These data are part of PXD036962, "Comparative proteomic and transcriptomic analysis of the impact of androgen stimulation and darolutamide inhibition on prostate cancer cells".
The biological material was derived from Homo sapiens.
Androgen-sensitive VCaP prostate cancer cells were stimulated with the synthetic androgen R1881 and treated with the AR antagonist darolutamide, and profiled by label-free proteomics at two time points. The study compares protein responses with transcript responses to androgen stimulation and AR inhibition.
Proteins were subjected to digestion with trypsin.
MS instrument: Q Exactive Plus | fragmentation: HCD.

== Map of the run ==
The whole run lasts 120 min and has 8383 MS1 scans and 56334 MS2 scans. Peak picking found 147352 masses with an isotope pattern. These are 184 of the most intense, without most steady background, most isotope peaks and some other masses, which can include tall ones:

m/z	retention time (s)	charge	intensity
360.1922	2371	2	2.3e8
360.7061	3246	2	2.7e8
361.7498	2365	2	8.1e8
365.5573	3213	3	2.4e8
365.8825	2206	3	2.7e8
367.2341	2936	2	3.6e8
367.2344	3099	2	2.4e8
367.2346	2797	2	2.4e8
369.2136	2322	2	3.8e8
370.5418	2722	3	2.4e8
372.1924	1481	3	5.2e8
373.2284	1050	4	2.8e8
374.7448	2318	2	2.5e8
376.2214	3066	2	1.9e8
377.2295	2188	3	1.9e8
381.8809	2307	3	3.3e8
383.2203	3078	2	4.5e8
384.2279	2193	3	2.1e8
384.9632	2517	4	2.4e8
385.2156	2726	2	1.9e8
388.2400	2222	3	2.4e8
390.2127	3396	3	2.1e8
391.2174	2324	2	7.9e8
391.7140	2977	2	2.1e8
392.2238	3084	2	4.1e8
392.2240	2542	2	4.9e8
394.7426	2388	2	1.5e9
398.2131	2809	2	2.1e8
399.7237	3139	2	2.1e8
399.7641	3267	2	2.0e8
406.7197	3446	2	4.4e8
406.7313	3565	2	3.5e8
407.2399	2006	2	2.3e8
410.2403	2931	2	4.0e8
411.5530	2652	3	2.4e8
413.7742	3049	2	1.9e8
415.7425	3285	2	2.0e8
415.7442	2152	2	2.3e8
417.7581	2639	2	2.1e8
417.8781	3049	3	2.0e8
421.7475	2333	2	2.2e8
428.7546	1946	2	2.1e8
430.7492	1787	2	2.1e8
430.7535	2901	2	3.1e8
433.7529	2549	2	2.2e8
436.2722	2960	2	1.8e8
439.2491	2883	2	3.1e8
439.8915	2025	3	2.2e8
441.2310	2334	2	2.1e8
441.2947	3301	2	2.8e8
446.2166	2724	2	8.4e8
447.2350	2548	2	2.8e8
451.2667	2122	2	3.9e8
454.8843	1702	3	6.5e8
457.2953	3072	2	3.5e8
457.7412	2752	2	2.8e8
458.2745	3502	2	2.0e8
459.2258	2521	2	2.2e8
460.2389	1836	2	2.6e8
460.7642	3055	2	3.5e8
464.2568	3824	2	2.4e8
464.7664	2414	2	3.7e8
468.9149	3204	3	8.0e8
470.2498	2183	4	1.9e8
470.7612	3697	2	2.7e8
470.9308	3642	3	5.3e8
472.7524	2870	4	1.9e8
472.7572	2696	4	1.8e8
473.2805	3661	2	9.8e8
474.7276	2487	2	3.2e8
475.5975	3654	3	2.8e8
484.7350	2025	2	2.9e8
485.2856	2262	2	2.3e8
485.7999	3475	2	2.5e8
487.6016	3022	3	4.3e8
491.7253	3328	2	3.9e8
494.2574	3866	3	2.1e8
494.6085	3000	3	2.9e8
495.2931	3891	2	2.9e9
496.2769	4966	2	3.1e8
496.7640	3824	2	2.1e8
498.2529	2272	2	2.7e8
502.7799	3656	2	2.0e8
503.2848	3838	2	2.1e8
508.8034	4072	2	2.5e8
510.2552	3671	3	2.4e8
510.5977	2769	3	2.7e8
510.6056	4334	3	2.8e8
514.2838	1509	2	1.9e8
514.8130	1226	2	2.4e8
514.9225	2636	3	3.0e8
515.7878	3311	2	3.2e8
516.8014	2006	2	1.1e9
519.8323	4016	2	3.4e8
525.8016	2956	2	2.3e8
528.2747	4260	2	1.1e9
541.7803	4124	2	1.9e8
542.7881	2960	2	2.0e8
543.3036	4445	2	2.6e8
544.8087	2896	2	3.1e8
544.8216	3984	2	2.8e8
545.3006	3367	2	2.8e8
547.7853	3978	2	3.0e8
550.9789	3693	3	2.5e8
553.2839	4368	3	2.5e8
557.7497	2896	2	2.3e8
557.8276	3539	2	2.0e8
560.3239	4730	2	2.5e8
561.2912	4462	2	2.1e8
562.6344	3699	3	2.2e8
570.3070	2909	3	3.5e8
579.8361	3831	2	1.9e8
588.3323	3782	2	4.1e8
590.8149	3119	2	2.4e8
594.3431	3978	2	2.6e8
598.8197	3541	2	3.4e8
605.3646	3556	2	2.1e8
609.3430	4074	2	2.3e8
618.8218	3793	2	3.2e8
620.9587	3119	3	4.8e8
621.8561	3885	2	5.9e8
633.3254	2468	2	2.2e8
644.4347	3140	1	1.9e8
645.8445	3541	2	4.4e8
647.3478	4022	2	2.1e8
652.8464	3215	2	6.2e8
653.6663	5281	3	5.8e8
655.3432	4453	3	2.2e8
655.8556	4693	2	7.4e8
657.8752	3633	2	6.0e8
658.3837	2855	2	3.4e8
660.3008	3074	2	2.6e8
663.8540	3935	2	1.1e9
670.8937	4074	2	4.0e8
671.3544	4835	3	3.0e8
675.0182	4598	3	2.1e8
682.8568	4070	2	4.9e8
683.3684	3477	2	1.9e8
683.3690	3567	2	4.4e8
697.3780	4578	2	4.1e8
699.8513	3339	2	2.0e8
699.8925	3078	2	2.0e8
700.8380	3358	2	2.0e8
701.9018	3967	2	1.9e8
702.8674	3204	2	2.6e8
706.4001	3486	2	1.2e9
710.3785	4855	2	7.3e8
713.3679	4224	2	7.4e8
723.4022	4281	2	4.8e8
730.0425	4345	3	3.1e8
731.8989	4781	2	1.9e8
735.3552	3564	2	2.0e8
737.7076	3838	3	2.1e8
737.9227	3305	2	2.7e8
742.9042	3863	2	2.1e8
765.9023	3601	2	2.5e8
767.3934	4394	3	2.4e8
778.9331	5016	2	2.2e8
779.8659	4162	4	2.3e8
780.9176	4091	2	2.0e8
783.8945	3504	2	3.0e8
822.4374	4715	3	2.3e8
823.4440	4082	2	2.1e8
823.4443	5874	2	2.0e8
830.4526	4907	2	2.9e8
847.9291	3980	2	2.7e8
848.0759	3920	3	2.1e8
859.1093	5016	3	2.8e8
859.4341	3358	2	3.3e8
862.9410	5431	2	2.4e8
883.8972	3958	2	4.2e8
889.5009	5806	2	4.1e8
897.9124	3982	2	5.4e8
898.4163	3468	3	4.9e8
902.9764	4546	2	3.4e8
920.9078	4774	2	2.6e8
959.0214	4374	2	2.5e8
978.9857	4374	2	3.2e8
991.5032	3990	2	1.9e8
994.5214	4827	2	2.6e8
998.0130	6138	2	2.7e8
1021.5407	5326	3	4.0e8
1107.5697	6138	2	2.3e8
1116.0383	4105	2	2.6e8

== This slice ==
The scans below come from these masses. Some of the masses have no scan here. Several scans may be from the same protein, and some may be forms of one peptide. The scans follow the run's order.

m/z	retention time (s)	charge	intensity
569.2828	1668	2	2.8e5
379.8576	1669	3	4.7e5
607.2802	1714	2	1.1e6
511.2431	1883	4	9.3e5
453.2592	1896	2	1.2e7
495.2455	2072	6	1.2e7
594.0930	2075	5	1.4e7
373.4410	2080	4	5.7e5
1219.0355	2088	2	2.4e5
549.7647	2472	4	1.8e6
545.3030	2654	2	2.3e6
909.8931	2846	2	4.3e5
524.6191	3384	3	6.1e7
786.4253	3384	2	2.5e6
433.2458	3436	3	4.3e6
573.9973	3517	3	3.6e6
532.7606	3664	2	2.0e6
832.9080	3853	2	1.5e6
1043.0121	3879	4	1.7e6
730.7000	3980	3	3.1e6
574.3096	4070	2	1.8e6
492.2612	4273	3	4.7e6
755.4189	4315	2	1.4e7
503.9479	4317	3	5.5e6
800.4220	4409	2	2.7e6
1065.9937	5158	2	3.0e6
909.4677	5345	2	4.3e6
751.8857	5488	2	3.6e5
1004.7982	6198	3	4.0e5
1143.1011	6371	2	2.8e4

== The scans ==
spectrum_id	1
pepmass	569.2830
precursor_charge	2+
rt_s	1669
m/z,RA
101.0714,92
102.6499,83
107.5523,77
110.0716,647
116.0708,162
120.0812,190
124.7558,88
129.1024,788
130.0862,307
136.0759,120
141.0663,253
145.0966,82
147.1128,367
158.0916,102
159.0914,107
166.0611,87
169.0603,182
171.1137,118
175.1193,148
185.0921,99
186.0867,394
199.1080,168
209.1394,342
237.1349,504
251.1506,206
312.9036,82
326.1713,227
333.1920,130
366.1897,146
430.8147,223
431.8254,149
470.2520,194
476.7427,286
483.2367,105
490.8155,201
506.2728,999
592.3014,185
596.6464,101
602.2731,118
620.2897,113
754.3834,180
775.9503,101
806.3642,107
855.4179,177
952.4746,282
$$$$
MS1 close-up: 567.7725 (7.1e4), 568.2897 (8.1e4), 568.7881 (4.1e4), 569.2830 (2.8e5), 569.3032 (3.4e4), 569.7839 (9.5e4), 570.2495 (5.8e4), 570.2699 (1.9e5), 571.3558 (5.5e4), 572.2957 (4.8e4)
Candidates:
  ANPTFHHWK | 99%
Peaks accounted for: 129.1024: y1-H2O | 110.0716: imm(H) | 186.0867: b2 | 147.1128: y1 | 130.0862: y1-NH3 | 476.7427: y7 2+ | 952.4746: y7 | 470.2520: y3 | 120.0812: imm(F) | 169.0603: b2-NH3 | 754.3834: y5 | 855.4179: y6 | 333.1920: y2 | 620.2897: int. PTFHH | 159.0914: imm(W) | 483.2367: int. PTFH | 158.0916: a2

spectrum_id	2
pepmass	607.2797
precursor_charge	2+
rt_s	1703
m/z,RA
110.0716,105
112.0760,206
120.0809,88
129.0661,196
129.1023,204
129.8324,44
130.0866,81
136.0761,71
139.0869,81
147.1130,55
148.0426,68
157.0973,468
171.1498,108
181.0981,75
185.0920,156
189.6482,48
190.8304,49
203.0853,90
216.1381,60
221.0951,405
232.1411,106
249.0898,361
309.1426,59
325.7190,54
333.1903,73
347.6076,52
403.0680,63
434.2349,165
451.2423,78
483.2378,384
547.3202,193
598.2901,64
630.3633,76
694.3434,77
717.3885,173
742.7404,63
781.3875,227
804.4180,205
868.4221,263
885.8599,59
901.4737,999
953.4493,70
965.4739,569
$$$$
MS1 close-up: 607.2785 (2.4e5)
Candidates:
  M[Oxidation]TPSSM[Oxidation]LTTGR | 99%
Peaks accounted for: 901.4737: y9-CH4SO | 965.4739: y9 | 221.0951: a2 | 483.2378: y9 2+ | 249.0898: b2 | 868.4221: y8 | 781.3875: y7 | 804.4180: y8-CH4SO | 547.3202: y5 | 717.3885: y7-CH4SO | 434.2349: y4 | 185.0920: b2-CH4SO | 232.1411: y2 | 451.2423: y9-CH4SO 2+ | 333.1903: y3

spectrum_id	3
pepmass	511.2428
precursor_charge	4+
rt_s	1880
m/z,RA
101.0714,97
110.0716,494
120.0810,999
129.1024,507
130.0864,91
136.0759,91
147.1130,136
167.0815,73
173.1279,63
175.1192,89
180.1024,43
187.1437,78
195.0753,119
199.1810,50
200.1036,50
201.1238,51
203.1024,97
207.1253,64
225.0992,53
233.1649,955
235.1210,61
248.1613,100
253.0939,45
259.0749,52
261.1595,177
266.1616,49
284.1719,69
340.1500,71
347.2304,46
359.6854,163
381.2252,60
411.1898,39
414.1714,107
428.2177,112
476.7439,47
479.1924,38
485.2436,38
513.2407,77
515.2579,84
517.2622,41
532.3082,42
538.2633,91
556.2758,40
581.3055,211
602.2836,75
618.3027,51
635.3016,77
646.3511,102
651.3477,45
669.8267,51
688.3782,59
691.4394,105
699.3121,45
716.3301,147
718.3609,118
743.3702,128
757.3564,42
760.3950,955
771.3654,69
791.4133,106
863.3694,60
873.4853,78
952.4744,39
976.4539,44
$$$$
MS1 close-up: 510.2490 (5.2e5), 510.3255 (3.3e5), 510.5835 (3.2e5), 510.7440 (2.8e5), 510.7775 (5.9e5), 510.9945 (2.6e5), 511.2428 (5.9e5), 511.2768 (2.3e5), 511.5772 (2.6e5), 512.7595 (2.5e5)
Candidates:
  QM[Oxidation]LDHFQATPHHGVYSR selected as M+2 | 55%
  Q[Deamidated]M[Oxidation]LDHFQATPHHGVYSR selected as M+1 | 5%
  another sequence or form | 40%
The extra dalton could be deamidation or an isotope peak.
Peaks accounted for, taking the likeliest candidate: 120.0810: imm(F) | 110.0716: imm(H) | 581.3055: y5 | 359.6854: y6 2+ | 718.3609: y6 | 428.2177: y7 2+ | 101.0714: a1 | 136.0759: imm(Y) | 175.1192: y1 | 259.0749: b2-NH3 | 618.3027: y11-NH3 2+ | 476.7439: y8 2+ | 952.4744: y8

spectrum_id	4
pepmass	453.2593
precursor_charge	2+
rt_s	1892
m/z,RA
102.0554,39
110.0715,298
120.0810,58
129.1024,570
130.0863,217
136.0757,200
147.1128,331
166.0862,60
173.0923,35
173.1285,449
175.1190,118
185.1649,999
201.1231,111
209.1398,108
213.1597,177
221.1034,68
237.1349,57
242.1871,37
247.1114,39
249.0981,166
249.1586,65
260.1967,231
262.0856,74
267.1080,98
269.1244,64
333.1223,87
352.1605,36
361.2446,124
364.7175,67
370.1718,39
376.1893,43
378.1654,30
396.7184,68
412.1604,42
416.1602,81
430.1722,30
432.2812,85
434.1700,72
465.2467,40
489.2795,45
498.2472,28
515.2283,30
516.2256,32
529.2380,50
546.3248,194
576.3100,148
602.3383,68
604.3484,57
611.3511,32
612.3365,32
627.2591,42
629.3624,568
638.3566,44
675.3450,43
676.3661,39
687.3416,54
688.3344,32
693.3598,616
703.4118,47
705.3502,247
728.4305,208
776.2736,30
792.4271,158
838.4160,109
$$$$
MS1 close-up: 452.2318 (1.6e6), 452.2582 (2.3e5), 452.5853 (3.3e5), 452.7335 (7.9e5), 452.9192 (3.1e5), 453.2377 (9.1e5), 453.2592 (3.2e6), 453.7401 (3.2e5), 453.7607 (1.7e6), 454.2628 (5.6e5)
Candidates:
  LVM[Oxidation]NATLK | 99%
Peaks accounted for: 185.1649: a2 | 693.3598: y6 | 129.1024: y1-H2O | 629.3624: y6-CH4SO | 147.1128: y1 | 260.1967: y2 | 130.0863: y1-NH3 | 728.4305: y7-CH4SO | 546.3248: y5 | 213.1597: b2 | 792.4271: y7 | 361.2446: y3 | 333.1223: int. M[Oxidation]NA | 432.2812: y4 | 434.1700: int. M[Oxidation]NAT | 396.7184: y7 2+ | 364.7175: y7-CH4SO 2+ | 675.3450: y6-H2O | 242.1871: y2-H2O

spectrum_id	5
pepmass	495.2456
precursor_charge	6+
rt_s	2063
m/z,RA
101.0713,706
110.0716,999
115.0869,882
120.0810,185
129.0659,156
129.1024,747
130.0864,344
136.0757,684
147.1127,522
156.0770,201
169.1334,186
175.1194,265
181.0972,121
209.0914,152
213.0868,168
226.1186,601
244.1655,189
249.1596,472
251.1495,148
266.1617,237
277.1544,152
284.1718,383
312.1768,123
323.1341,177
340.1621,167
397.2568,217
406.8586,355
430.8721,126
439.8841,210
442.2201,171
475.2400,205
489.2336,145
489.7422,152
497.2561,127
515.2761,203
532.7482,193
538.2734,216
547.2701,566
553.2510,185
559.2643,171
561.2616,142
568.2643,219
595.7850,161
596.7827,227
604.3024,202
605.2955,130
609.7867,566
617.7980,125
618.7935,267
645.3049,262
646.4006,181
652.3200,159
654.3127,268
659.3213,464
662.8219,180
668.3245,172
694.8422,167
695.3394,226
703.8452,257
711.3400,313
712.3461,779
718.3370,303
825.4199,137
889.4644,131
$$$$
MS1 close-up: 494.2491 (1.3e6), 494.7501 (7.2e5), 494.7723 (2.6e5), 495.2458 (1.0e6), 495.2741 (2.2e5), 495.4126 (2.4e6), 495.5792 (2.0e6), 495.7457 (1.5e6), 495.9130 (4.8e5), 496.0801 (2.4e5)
Candidates:
  VPGNFHVSTHSATAQPQNPDM[Oxidation]THVIHK | 90%
Peaks accounted for: 110.0716: imm(H) | 129.1024: y1-H2O | 101.0713: imm(Q) | 547.2701: y9 2+ | 147.1127: y1 | 659.3213: b13-H2O 2+ | 284.1718: y2 | 130.0864: y1-NH3 | 703.8452: b14 2+ | 266.1617: y2-H2O | 695.3394: b14-H2O 2+ isotope | 397.2568: y3 | 538.2734: y9-H2O 2+ | 515.2761: y9-CH4SO 2+ | 604.3024: y10 2+ | 169.1334: a2 | 553.2510: int. PGNFH | 120.0810: imm(F) | 668.3245: b13 2+ | 694.8422: b14-H2O 2+ | 340.1621: int. PQN | 595.7850: y10-NH3 2+ | 652.3200: b6 | 489.7422: y8-H2O 2+ | 497.2561: b5-H2O | 617.7980: b12 2+

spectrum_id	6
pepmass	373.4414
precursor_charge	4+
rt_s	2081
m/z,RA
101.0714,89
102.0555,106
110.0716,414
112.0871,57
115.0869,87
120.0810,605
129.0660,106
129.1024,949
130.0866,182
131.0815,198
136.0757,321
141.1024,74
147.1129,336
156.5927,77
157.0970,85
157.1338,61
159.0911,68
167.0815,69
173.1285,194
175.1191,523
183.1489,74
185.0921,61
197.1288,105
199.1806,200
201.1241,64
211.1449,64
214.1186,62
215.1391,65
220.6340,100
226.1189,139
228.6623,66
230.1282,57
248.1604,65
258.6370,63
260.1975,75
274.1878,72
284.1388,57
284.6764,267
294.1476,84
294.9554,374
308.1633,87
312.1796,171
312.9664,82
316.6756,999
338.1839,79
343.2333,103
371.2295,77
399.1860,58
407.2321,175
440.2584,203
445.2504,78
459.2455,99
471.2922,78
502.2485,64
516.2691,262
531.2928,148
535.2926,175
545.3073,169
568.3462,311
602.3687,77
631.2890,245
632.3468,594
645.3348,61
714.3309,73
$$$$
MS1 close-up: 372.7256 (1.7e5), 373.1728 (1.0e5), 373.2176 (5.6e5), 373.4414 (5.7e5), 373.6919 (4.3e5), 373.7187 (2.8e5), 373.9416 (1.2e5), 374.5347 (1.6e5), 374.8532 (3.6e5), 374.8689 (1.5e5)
Candidates:
  LKELGATM[Oxidation]DGFHR | 99%
Peaks accounted for: 120.0810: imm(F) | 175.1191: y1 | 110.0716: imm(H) | 516.2691: y4 | 631.2890: y5 | 312.1796: y2 | 102.0555: imm(E) | 343.2333: a3 | 459.2455: y3 | 156.5927: y2 2+ | 371.2295: b3 | 714.3309: y6-CH4SO | 258.6370: y4 2+ | 230.1282: y3 2+ | 112.0871: imm(R-NH3)

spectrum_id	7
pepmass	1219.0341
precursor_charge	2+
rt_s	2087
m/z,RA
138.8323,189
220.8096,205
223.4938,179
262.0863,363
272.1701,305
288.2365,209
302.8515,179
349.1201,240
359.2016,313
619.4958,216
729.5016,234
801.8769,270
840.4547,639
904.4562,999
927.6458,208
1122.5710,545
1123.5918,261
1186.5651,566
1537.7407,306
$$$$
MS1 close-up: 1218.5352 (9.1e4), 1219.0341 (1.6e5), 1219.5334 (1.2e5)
Candidates: unassigned

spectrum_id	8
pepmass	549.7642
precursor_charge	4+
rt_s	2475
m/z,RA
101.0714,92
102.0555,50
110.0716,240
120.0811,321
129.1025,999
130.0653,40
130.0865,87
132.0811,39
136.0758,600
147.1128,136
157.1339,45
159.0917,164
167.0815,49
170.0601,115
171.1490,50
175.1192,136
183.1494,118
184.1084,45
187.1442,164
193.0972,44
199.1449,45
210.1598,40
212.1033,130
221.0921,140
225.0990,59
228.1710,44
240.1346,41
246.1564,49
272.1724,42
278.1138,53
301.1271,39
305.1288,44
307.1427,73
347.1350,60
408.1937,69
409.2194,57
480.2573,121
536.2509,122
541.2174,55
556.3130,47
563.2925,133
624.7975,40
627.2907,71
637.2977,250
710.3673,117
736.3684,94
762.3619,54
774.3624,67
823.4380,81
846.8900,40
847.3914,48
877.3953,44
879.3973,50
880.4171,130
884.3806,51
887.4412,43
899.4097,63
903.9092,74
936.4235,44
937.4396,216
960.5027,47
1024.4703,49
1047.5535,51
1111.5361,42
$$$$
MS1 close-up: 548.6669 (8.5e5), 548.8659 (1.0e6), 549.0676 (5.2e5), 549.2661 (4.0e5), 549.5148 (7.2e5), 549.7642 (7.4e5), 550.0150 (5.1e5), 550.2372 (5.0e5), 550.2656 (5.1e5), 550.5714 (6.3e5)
Candidates:
  KVPNSEEYHSHLFM[Oxidation]AYAR selected as M+1 | 98%
Peaks accounted for: 136.0758: imm(Y) | 120.0811: imm(F) | 110.0716: imm(H) | 175.1192: y1 | 563.2925: y5-CH4SO | 480.2573: y4 | 710.3673: y6-CH4SO | 627.2907: y5 | 408.1937: int. LFM[Oxidation] | 774.3624: y6 | 409.2194: y3 | 102.0555: imm(E) | 246.1564: y2 | 960.5027: y8-CH4SO | 228.1710: b2 | 887.4412: y7 | 1111.5361: y9 | 624.7975: y10 2+ | 210.1598: b2-H2O

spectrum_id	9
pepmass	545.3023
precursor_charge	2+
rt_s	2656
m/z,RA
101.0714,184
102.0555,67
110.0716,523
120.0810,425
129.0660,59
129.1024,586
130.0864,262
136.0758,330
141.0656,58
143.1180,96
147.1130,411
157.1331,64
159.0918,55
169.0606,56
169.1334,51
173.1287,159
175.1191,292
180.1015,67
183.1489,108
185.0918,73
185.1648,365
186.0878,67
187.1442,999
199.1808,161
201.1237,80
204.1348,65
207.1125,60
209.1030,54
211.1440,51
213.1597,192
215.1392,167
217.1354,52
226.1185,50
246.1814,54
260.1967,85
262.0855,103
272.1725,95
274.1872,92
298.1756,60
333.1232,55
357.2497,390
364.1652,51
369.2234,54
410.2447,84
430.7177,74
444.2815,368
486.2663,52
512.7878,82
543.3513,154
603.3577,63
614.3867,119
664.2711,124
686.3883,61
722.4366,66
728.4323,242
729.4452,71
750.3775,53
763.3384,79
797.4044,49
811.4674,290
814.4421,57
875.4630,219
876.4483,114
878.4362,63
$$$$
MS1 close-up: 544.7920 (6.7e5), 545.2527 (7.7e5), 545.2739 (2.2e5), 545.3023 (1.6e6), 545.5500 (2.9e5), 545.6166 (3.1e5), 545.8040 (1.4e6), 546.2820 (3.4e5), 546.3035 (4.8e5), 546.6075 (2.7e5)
Candidates:
  TLM[Oxidation]NAVSPLK | 99%
Peaks accounted for: 187.1442: a2 | 129.1024: y1-H2O | 147.1130: y1 | 357.2497: y3 | 444.2815: y4 | 811.4674: y8-CH4SO | 130.0864: y1-NH3 | 728.4323: y7 | 875.4630: y8 | 215.1392: b2 | 543.3513: y5 | 614.3867: y6 | 260.1967: y2 | 298.1756: b3-CH4SO | 333.1232: int. M[Oxidation]NA | 486.2663: y9-NH3 2+

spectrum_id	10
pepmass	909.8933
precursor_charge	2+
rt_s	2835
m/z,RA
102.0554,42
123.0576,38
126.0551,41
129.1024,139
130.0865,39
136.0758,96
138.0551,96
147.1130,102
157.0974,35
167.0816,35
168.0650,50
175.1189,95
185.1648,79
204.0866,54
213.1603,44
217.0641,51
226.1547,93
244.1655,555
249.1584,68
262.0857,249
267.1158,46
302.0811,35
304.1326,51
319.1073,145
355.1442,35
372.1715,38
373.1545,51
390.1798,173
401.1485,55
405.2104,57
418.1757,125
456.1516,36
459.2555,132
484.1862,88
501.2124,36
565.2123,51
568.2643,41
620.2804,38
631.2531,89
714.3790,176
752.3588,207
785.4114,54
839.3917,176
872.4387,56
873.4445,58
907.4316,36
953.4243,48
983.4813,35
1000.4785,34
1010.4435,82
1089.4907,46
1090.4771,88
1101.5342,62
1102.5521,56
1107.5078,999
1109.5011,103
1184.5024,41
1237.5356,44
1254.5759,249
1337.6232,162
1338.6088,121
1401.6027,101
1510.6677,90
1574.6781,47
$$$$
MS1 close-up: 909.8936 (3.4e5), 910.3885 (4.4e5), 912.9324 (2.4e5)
Candidates:
  M[Oxidation]NGVM[Oxidation]FPGNSPSYTER | 99%
Peaks accounted for: 1107.5078: y10 | 1254.5759: y11 | 262.0857: b2 | 752.3588: y6 | 839.3917: y7 | 390.1798: a4 | 319.1073: b3 | 129.1024: int. GV-CO | 418.1757: b4 | 1401.6027: y12 | 136.0758: imm(Y) | 175.1189: y1 | 1090.4771: y10-NH3 | 1010.4435: y9 | 405.2104: y3 | 401.1485: b4-NH3 | 304.1326: int. GVM[Oxidation] | 565.2123: b5 | 953.4243: y8 | 1089.4907: y10-H2O | 1237.5356: y11-NH3 | 102.0554: imm(E) | 501.2124: b5-CH4SO | 157.0974: int. GV | 302.0811: b3-NH3

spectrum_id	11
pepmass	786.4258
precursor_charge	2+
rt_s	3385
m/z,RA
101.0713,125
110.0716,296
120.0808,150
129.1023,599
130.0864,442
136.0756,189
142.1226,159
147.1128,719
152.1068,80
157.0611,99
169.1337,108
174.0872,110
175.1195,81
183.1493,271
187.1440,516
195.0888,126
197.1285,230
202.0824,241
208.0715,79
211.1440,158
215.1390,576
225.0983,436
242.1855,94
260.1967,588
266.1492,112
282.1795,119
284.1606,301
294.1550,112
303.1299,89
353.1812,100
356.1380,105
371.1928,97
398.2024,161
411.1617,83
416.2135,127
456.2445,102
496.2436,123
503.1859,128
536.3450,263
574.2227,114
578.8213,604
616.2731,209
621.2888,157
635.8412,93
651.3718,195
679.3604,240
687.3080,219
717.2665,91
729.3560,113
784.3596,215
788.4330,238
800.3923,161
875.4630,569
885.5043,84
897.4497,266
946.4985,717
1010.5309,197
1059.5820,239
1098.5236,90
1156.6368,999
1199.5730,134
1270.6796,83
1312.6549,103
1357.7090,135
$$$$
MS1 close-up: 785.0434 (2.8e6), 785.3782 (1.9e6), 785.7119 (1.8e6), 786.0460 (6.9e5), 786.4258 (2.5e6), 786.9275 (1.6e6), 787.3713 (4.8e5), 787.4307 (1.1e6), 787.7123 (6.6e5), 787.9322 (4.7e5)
Candidates:
  LTSNPLASHDYILK | 99%
Peaks accounted for: 1156.6368: y10 | 147.1128: y1 | 946.4985: y8 | 578.8213: y10 2+ | 129.1023: y1-H2O | 260.1967: y2 | 215.1390: b2 | 875.4630: y7 | 187.1440: a2 | 130.0864: y1-NH3 | 225.0983: int. SH | 284.1606: b3-H2O | 110.0716: imm(H) | 183.1493: int. PL-CO | 536.3450: y4 | 202.0824: int. SN | 679.3604: y12 2+ | 1059.5820: y9 | 788.4330: y6 | 197.1285: b2-H2O | 651.3718: y5 | 136.0756: imm(Y) | 398.2024: b4-H2O | 211.1440: int. PL | 1357.7090: y12 | 1199.5730: b11 | 503.1859: int. SHDY | 416.2135: b4 | 496.2436: b5-NH3 | 282.1795: int. PLA | 174.0872: int. SN-CO | 1312.6549: b12 | 242.1855: y2-H2O | 635.8412: y11 2+ | 303.1299: int. TSN | 411.1617: int. ASHD | 1270.6796: y11

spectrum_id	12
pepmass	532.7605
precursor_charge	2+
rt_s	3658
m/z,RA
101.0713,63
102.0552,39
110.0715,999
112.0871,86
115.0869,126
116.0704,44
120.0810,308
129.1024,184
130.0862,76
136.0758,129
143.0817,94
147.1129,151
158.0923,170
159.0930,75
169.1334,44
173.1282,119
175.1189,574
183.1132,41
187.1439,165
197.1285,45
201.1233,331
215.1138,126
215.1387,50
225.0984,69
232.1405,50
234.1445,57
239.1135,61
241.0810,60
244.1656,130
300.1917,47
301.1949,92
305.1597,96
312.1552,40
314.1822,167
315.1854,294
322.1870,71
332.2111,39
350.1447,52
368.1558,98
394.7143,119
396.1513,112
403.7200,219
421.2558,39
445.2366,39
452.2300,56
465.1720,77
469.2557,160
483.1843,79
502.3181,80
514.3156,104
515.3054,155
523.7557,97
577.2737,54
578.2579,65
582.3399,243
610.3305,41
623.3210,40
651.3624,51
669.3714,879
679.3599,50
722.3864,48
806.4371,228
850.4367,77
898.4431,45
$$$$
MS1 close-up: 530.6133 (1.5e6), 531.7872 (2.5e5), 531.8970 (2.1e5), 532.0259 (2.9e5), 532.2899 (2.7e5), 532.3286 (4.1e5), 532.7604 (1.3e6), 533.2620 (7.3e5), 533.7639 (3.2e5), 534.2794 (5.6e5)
Candidates:
  [Formyl]-ETHSLFFR | 85%
  another sequence or form | 15%
Peaks accounted for: 110.0715: imm(H) | 669.3714: y5 | 175.1189: y1 | 201.1233: int. SL | 120.0810: imm(F) | 582.3399: y4 | 806.4371: y6 | 403.7200: y6 2+ | 158.0923: y1-NH3 | 469.2557: y3 | 394.7143: y6-H2O 2+ | 173.1282: int. SL-CO | 396.1513: b3 | 368.1558: a3 | 523.7557: precursor-H2O 2+ | 305.1597: y2-NH3 | 112.0871: imm(R-NH3) | 483.1843: b4 | 465.1720: b4-H2O | 322.1870: y2 | 225.0984: int. HS | 578.2579: b5-H2O | 239.1135: int. TH | 241.0810: b2-H2O | 452.2300: y3-NH3 | 651.3624: y5-H2O | 183.1132: int. SL-H2O | 102.0552: imm(E) | 445.2366: y7-H2O 2+

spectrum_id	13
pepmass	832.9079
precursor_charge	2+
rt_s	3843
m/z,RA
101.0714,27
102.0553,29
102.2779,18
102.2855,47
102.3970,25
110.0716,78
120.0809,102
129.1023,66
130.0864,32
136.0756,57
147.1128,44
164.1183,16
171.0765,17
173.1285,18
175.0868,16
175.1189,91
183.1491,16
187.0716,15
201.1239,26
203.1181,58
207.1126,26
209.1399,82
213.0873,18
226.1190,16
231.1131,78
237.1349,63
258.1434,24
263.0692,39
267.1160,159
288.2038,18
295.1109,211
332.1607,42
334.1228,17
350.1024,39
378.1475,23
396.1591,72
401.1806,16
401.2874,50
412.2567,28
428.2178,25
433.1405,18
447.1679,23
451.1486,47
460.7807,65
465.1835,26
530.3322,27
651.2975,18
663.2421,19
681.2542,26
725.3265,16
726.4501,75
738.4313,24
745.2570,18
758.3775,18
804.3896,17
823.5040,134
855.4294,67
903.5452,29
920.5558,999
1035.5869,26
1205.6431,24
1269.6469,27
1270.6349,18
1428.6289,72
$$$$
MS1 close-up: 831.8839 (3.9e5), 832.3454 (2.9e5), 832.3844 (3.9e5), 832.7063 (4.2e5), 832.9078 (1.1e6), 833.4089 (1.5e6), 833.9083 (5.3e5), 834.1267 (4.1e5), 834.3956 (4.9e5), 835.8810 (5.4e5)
Candidates:
  M[Oxidation]FTSM[Oxidation]DPPPVELIR | 99%
Peaks accounted for: 920.5558: y8 | 295.1109: b2 | 267.1160: a2 | 823.5040: y7 | 120.0809: imm(F) | 175.1189: y1 | 231.1131: b2-CH4SO | 726.4501: y6 | 396.1591: b3 | 460.7807: y8 2+ | 401.2874: y3 | 451.1486: int. TSM[Oxidation]D | 332.1607: b3-CH4SO | 263.0692: int. M[Oxidation]D | 350.1024: int. SM[Oxidation]D | 102.0553: imm(E) | 412.2567: y7 2+ | 1269.6469: y11 | 530.3322: y4 | 465.1835: b4-H2O | 1035.5869: y9 | 681.2542: b6-CH4SO | 378.1475: b3-H2O | 288.2038: y2 | 745.2570: b6 | 213.0873: int. DP

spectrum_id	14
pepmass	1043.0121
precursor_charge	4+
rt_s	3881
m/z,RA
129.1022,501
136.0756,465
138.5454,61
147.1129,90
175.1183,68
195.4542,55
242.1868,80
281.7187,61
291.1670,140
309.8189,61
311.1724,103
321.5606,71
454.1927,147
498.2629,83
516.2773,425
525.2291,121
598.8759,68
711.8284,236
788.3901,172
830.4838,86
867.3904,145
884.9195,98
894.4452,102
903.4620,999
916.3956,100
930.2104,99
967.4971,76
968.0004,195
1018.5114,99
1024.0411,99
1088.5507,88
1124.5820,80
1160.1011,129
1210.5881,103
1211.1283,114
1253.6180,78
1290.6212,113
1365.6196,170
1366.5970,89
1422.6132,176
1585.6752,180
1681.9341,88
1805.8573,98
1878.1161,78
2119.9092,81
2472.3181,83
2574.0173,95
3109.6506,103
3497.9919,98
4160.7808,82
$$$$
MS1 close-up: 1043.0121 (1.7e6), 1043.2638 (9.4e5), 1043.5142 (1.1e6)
Candidates: not identified

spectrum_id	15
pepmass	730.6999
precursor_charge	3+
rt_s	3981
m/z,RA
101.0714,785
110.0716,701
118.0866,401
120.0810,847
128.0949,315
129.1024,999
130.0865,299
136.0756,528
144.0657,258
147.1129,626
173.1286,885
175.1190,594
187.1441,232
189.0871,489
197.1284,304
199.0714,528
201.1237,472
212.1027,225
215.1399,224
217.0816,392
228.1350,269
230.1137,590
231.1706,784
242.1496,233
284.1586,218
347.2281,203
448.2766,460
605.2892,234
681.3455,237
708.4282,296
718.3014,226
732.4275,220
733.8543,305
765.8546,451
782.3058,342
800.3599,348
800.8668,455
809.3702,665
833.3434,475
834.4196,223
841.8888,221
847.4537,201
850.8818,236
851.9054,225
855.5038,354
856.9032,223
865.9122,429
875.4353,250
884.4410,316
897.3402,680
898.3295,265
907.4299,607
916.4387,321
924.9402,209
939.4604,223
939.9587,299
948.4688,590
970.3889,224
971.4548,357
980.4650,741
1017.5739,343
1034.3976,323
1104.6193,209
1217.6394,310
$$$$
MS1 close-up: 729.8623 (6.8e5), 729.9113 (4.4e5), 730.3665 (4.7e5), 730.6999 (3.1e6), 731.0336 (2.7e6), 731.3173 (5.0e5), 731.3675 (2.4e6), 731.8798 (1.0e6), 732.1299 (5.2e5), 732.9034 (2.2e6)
Candidates:
  TM[Oxidation]DRFDDHKGPTISLTQIV | 99%
Peaks accounted for: 120.0810: imm(F) | 101.0714: imm(Q) | 231.1706: y2 | 980.4650: b17 2+ | 110.0716: imm(H) | 897.3402: b7 | 809.3702: b14 2+ | 907.4299: b16-H2O 2+ | 833.3434: b7-CH4SO | 800.8668: b14-H2O 2+ isotope | 765.8546: b13 2+ | 865.9122: b15 2+ | 118.0866: y1 | 971.4548: b17-H2O 2+ | 800.3599: b14-H2O 2+ | 1034.3976: b8 | 916.4387: b16 2+ | 856.9032: b15-H2O 2+
Another precursor seems to contribute: DTNGSQFFITTVK, charge 2, m/z 729.37; its peaks: 147.1129: y1 | 217.0816: b2 | 347.2281: y3 | 448.2766: y4 | 708.4282: y6 | 855.5038: y7

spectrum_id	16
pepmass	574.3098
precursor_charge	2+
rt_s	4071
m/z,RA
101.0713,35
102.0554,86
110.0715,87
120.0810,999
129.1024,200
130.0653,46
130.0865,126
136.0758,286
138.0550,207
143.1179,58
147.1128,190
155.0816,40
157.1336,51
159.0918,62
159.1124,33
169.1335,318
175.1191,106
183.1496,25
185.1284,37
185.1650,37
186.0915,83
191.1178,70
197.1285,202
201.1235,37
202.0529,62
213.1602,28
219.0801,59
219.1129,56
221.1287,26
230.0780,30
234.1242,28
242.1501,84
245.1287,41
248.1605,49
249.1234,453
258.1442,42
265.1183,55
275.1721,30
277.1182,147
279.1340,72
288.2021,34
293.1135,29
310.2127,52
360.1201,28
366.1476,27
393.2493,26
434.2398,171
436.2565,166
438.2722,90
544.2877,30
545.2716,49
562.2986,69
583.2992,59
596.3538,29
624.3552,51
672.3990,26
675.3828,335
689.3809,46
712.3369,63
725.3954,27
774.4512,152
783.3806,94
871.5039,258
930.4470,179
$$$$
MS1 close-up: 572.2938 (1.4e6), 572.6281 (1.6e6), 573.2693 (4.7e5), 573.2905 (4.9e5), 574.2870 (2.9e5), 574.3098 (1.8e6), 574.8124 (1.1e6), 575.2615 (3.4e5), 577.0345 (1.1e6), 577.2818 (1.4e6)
Candidates:
  FEPVLQWTK | 99%
Peaks accounted for: 120.0810: imm(F) | 249.1234: a2 | 675.3828: y5 | 169.1335: int. PV-CO | 871.5039: y7 | 197.1285: int. PV | 129.1024: y1-H2O | 147.1128: y1 | 434.2398: y3 | 436.2565: y7 2+ | 774.4512: y6 | 277.1182: b2 | 130.0865: y1-NH3 | 438.2722: int. PVLQ | 102.0554: imm(E) | 242.1501: int. LQ | 562.2986: y4 | 159.0918: imm(W) | 310.2127: int. PVL | 624.3552: int. PVLQW | 248.1605: y2 | 545.2716: y4-NH3 | 185.1650: int. VL-CO | 101.0713: imm(Q) | 544.2877: y4-H2O | 213.1602: int. VL | 725.3954: int. PVLQWT

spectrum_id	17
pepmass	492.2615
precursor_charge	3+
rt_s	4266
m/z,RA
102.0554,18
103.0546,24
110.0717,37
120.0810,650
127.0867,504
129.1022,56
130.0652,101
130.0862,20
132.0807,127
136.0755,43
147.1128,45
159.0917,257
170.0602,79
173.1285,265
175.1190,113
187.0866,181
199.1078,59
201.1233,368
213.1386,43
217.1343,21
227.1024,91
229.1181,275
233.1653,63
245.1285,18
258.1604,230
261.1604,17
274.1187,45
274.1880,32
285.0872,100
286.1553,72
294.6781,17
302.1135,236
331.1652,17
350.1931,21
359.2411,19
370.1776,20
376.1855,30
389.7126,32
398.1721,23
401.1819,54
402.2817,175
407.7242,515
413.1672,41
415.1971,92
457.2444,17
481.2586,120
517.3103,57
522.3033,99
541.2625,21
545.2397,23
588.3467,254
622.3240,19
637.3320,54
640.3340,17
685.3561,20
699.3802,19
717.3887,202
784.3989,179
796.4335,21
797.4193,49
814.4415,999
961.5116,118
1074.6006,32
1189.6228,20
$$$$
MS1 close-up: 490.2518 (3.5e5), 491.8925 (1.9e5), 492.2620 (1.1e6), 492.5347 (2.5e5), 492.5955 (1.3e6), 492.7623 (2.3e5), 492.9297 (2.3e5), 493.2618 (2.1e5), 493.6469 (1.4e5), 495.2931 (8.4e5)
Candidates:
  VWDLFPEADKVR | 98%
Peaks accounted for: 814.4415: y7 | 120.0810: imm(F) | 407.7242: y7 2+ | 229.1181: int. DL | 159.0917: imm(W) | 588.3467: y5 | 302.1135: int. WD | 258.1604: a2 | 717.3887: y6 | 402.2817: y3 | 481.2586: y8 2+ | 961.5116: y8 | 175.1190: y1 | 415.1971: int. WDL | 227.1024: int. PE | 286.1553: b2 | 233.1653: int. LF-CO | 199.1078: int. PE-CO | 517.3103: y4 | 401.1819: b3 | 797.4193: y7-NH3 | 274.1187: int. WD-CO | 413.1672: int. PEAD | 274.1880: y2 | 1074.6006: y9 | 376.1855: int. DLF | 796.4335: y7-H2O | 350.1931: y6-H2O 2+ | 217.1343: int. FP-CO | 541.2625: int. PEADK | 1189.6228: y10 | 699.3802: y6-H2O | 102.0554: imm(E) | 245.1285: int. FP | 261.1604: int. LF | 640.3340: int. PEADKV | 294.6781: y5 2+
Another precursor seems to contribute: SIFDYALR, charge 2, m/z 492.76; its peaks: 201.1233: b2 | 359.2411: y3 | 522.3033: y4 | 637.3320: y5 | 784.3989: y6

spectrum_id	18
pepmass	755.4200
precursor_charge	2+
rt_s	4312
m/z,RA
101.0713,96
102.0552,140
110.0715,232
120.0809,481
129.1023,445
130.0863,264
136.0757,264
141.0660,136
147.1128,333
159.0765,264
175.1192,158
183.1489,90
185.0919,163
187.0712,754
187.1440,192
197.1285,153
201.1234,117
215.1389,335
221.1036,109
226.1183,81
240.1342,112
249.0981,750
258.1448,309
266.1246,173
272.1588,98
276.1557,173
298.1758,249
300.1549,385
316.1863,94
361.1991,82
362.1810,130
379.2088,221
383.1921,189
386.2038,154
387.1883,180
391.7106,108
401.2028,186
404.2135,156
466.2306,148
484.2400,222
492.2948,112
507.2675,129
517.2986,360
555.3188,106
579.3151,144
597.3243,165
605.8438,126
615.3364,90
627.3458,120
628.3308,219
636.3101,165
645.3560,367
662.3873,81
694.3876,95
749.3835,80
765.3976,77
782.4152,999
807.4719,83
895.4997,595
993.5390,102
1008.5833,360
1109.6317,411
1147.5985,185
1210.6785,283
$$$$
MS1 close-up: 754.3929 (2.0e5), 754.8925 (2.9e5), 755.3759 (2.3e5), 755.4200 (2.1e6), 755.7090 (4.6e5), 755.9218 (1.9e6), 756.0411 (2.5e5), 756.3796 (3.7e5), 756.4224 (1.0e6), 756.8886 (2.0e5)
Candidates:
  GELTTLIHQLQEK | 99%
Peaks accounted for: 782.4152: y6 | 187.0712: b2 | 895.4997: y7 | 129.1023: y1-H2O | 1109.6317: y9 | 300.1549: b3 | 645.3560: y5 | 517.2986: y4 | 1008.5833: y8 | 215.1389: int. LT | 147.1128: y1 | 258.1448: y2-H2O | 1210.6785: y10 | 130.0863: y1-NH3 | 159.0765: a2 | 298.1758: int. LTT-H2O | 110.0715: imm(H) | 484.2400: b5-H2O | 379.2088: int. IHQ | 628.3308: y5-NH3 | 187.1440: int. LT-CO | 383.1921: b4-H2O | 401.2028: b4 | 387.1883: y3-NH3 | 266.1246: int. HQ | 276.1557: y2 | 597.3243: b6-H2O | 404.2135: y3 | 386.2038: y3-H2O | 197.1285: int. LT-H2O | 102.0552: imm(E) | 507.2675: int. HQLQ | 605.8438: y10 2+ | 627.3458: y5-H2O | 492.2948: int. LIHQ | 391.7106: y6 2+ | 555.3188: y9 2+ | 993.5390: b9 | 272.1588: a3 | 101.0713: imm(Q) | 316.1863: int. LTT | 615.3364: b6 | 662.3873: y11 2+

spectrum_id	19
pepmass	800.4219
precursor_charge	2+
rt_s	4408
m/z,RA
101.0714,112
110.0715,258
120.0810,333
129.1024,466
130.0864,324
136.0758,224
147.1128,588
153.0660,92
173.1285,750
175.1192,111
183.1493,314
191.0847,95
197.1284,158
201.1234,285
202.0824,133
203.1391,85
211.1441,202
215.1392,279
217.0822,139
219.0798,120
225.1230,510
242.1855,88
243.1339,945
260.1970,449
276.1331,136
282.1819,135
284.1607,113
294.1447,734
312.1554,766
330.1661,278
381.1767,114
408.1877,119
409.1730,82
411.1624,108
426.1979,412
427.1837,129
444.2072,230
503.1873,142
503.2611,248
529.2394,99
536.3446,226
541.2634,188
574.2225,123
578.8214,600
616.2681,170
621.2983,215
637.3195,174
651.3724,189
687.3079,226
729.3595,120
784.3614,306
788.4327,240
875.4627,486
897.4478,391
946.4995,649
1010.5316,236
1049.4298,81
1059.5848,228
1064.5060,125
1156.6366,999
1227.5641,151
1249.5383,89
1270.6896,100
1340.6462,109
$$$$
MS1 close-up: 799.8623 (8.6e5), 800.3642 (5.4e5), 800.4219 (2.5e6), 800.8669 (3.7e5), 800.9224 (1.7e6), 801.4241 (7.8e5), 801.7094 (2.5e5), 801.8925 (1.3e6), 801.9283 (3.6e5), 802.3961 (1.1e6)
Against scan 11, the neutral mass is about 27.99 Da heavier. Recurring here: scan 11's y5, y6, y7, y8, y9, y10, y10 2+ and y11. Shifted by that mass: that scan's b2 to 243.1339, b4 to 444.2072, b11 to 1227.5641, b12 to 1340.6462.
Candidates:
  [Formyl]-LTSNPLASHDYILK | 85%
  another sequence or form | 15%
Peaks accounted for: 1156.6366: y10 | 243.1339: b2 | 312.1554: b3-H2O | 946.4995: y8 | 578.8214: y10 2+ | 147.1128: y1 | 225.1230: b2-H2O | 875.4627: y7 | 129.1024: y1-H2O | 260.1970: y2 | 426.1979: b4-H2O | 130.0864: y1-NH3 | 183.1493: int. PL-CO | 215.1392: a2 | 330.1661: b3 | 110.0715: imm(H) | 788.4327: y6 | 444.2072: b4 | 1059.5848: y9 | 536.3446: y4 | 136.0758: imm(Y) | 621.2983: int. PLASHD | 211.1441: int. PL | 651.3724: y5 | 541.2634: b5 | 637.3195: b6-NH3 | 1227.5641: b11 | 503.1873: int. SHDY | 282.1819: int. PLA | 202.0824: int. SN | 427.1837: b4-NH3 | 1064.5060: b10 | 1340.6462: b12 | 411.1624: int. ASHD | 1270.6896: y11 | 529.2394: int. HDYI | 242.1855: y2-H2O

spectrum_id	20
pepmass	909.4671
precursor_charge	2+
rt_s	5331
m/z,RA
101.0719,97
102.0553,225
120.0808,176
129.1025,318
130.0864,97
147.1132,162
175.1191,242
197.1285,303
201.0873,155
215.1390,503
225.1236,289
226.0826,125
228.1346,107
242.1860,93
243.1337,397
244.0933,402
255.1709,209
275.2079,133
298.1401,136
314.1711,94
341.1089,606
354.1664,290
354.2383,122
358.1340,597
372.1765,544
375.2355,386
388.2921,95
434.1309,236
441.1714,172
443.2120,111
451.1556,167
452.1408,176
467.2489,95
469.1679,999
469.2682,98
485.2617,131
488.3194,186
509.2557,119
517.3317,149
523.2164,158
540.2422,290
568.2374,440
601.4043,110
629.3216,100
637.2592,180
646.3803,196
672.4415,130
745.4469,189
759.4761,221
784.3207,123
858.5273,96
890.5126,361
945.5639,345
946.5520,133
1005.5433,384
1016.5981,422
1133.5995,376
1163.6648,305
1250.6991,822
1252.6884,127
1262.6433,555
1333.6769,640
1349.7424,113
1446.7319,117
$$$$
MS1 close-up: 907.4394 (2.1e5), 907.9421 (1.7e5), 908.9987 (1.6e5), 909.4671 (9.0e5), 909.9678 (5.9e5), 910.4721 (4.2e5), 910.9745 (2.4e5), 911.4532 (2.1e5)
Candidates:
  EIEIAEQDMSALISLR | 75%
  another sequence or form | 25%
Peaks accounted for: 1333.6769: y12 | 1262.6433: y11 | 372.1765: b3 | 215.1390: a2 | 243.1337: b2 | 375.2355: y3 | 1005.5433: y9 | 1133.5995: y10 | 890.5126: y8 | 354.1664: b3-H2O | 225.1236: b2-H2O | 175.1191: y1 | 102.0553: a1 | 759.4761: y7 | 488.3194: y4 | 485.2617: b4 | 672.4415: y6 | 443.2120: int. EIAE | 601.4043: y5 | 101.0719: imm(Q) | 467.2489: b4-H2O | 314.1711: int. EIA

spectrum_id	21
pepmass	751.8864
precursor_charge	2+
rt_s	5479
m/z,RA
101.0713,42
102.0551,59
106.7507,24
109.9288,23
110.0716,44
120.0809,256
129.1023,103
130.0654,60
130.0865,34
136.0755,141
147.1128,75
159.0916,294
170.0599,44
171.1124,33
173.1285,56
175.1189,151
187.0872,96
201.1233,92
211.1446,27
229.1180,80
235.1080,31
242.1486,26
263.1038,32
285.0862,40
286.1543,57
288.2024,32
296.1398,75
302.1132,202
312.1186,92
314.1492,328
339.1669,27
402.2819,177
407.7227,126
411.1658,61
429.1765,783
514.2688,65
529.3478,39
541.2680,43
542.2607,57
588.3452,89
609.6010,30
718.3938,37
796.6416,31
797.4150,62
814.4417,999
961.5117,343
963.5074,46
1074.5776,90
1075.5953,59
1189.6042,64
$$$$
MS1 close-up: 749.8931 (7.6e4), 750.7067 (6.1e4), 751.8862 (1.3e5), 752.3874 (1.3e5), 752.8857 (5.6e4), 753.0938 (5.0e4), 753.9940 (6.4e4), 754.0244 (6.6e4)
Against scan 17, this peptide measures about 28.00 Da heavier. The peaks in common include that scan's y1, y3, y5, y7, y7 2+ and y8. Moved by the same mass: scan 17's b2 to 314.1492, b3 to 429.1765.
Candidates:
  [Formyl]-VWDLFPEADKVR | 85%
  another sequence or form | 15%
Peaks accounted for: 814.4417: y7 | 429.1765: b3 | 961.5117: y8 | 314.1492: b2 | 159.0916: imm(W) | 120.0809: imm(F) | 302.1132: int. WD | 402.2819: y3 | 175.1189: y1 | 407.7227: y7 2+ | 201.1233: int. DL-CO | 588.3452: y5 | 229.1180: int. DL | 296.1398: b2-H2O | 514.2688: a4 | 797.4150: y7-NH3 | 411.1658: b3-H2O | 102.0551: imm(E) | 286.1543: a2 | 542.2607: b4

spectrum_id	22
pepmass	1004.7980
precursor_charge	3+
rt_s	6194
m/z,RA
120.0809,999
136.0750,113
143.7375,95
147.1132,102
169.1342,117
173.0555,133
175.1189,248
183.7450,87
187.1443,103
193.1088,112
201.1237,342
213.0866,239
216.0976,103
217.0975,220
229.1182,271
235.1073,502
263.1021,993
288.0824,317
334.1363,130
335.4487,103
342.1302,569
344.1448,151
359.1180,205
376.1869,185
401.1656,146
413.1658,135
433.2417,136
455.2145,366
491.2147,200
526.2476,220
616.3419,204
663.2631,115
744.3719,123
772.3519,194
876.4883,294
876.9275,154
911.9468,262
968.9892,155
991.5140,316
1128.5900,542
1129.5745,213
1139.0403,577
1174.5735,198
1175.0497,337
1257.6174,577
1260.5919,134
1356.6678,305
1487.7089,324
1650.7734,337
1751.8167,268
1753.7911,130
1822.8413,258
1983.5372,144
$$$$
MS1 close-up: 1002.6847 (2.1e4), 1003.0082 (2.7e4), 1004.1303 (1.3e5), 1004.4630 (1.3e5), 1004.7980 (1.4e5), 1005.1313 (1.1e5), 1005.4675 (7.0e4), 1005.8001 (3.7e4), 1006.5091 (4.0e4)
Candidates:
  FDLDGDAPDEIATYMVEHDFILQAER selected as M+2 | 99%
Peaks accounted for: 120.0809: imm(F) | 263.1021: b2 | 1139.0403: y19 2+ | 1257.6174: y10 | 342.1302: int. PDE | 1128.5900: y9 | 235.1073: a2 | 455.2145: int. PDEI | 201.1237: int. DL-CO | 1650.7734: y13 | 1487.7089: y12 | 288.0824: int. DGD | 991.5140: y8 | 1356.6678: y11 | 876.4883: y7 | 229.1182: int. DL | 1751.8167: y14 | 911.9468: y15 2+ | 175.1189: y1 | 213.0866: int. PD | 526.2476: int. PDEIA | 359.1180: int. DGDA | 616.3419: y5 | 491.2147: b4 | 1174.5735: y20 2+ | 376.1869: b3 | 344.1448: int. DLD | 401.1656: int. DLDG | 413.1658: int. APDE | 1260.5919: y22 2+ | 173.0555: int. DG | 1753.7911: b16 | 744.3719: y12 2+ | 663.2631: b6 | 136.0750: imm(Y)

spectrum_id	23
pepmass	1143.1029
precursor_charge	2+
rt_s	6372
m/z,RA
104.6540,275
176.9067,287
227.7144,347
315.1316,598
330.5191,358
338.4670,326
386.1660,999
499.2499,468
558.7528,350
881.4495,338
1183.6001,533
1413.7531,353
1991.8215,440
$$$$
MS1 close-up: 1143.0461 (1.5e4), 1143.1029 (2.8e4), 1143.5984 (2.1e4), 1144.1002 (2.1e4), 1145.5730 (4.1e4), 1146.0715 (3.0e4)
Candidates:
  [Formyl]-GSAAAIIVYDITKEETFSTLK | 25%
  GS[Formyl]AAAIIVYDITKEETFSTLK | 10%
  another sequence or form | 65%
The site of the modification is ambiguous.
Peaks accounted for, taking the likeliest candidate: 386.1660: b5 | 315.1316: b4 | 1183.6001: y10 | 499.2499: b6

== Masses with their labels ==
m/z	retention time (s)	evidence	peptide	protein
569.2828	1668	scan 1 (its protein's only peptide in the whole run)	ANPTFHHWK	SPRED2 (rests on one peptide)
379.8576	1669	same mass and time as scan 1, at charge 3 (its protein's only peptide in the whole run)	ANPTFHHWK	SPRED2 (rests on one peptide)
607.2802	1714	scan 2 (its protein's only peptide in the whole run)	M[Oxidation]TPSSM[Oxidation]LTTGR	DUSP12 (rests on one peptide)
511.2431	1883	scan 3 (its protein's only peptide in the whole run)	QM[Oxidation]LDHFQATPHHGVYSR selected as M+2 (uncertain)	DPP9, if the peptide is right (rests on one peptide)
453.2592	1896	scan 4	LVM[Oxidation]NATLK	ELAPOR1
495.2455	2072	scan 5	VPGNFHVSTHSATAQPQNPDM[Oxidation]THVIHK	ERGIC1
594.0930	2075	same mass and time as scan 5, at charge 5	VPGNFHVSTHSATAQPQNPDM[Oxidation]THVIHK	ERGIC1
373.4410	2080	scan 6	LKELGATM[Oxidation]DGFHR	WASHC5
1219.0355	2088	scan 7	unknown	-
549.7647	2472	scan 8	KVPNSEEYHSHLFM[Oxidation]AYAR selected as M+1	NAA25
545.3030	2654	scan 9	TLM[Oxidation]NAVSPLK	WASHC5
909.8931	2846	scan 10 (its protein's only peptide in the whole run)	M[Oxidation]NGVM[Oxidation]FPGNSPSYTER	PPP4R2 (rests on one peptide)
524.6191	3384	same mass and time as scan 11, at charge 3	LTSNPLASHDYILK	ERGIC1
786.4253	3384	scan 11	LTSNPLASHDYILK	ERGIC1
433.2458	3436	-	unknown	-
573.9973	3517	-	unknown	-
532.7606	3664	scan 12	[Formyl]-ETHSLFFR	DDOST
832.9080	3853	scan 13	M[Oxidation]FTSM[Oxidation]DPPPVELIR	NELFCD
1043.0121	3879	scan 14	unknown	-
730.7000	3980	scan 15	TM[Oxidation]DRFDDHKGPTISLTQIV	ATP6AP1
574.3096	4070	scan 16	FEPVLQWTK	RFX1
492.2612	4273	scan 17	VWDLFPEADKVR	EIF3CL (or a close relative)
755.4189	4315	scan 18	GELTTLIHQLQEK	KTN1
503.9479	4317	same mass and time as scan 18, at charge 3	GELTTLIHQLQEK	KTN1
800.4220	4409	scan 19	[Formyl]-LTSNPLASHDYILK	ERGIC1
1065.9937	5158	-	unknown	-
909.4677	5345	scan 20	EIEIAEQDMSALISLR (uncertain)	AHCYL1, if the peptide is right
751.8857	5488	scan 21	[Formyl]-VWDLFPEADKVR	EIF3CL (or a close relative)
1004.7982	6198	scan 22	FDLDGDAPDEIATYMVEHDFILQAER selected as M+2	WNK2
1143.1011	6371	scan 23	[Formyl]-GSAAAIIVYDITKEETFSTLK (only a guess)	RAB22A, if the peptide is right

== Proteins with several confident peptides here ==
- Scans 5, 11 and 19: 2 peptides of Endoplasmic reticulum-Golgi intermediate compartment protein 1 (ERGIC1, Q969X5). These scans cover residues 126-152 and 177-190 of its 290 residues.
- Scans 6 and 9: 2 peptides of WASH complex subunit 5 (WASHC5, Q12768). These scans cover residues 741-753 and 911-920 of its 1159 residues.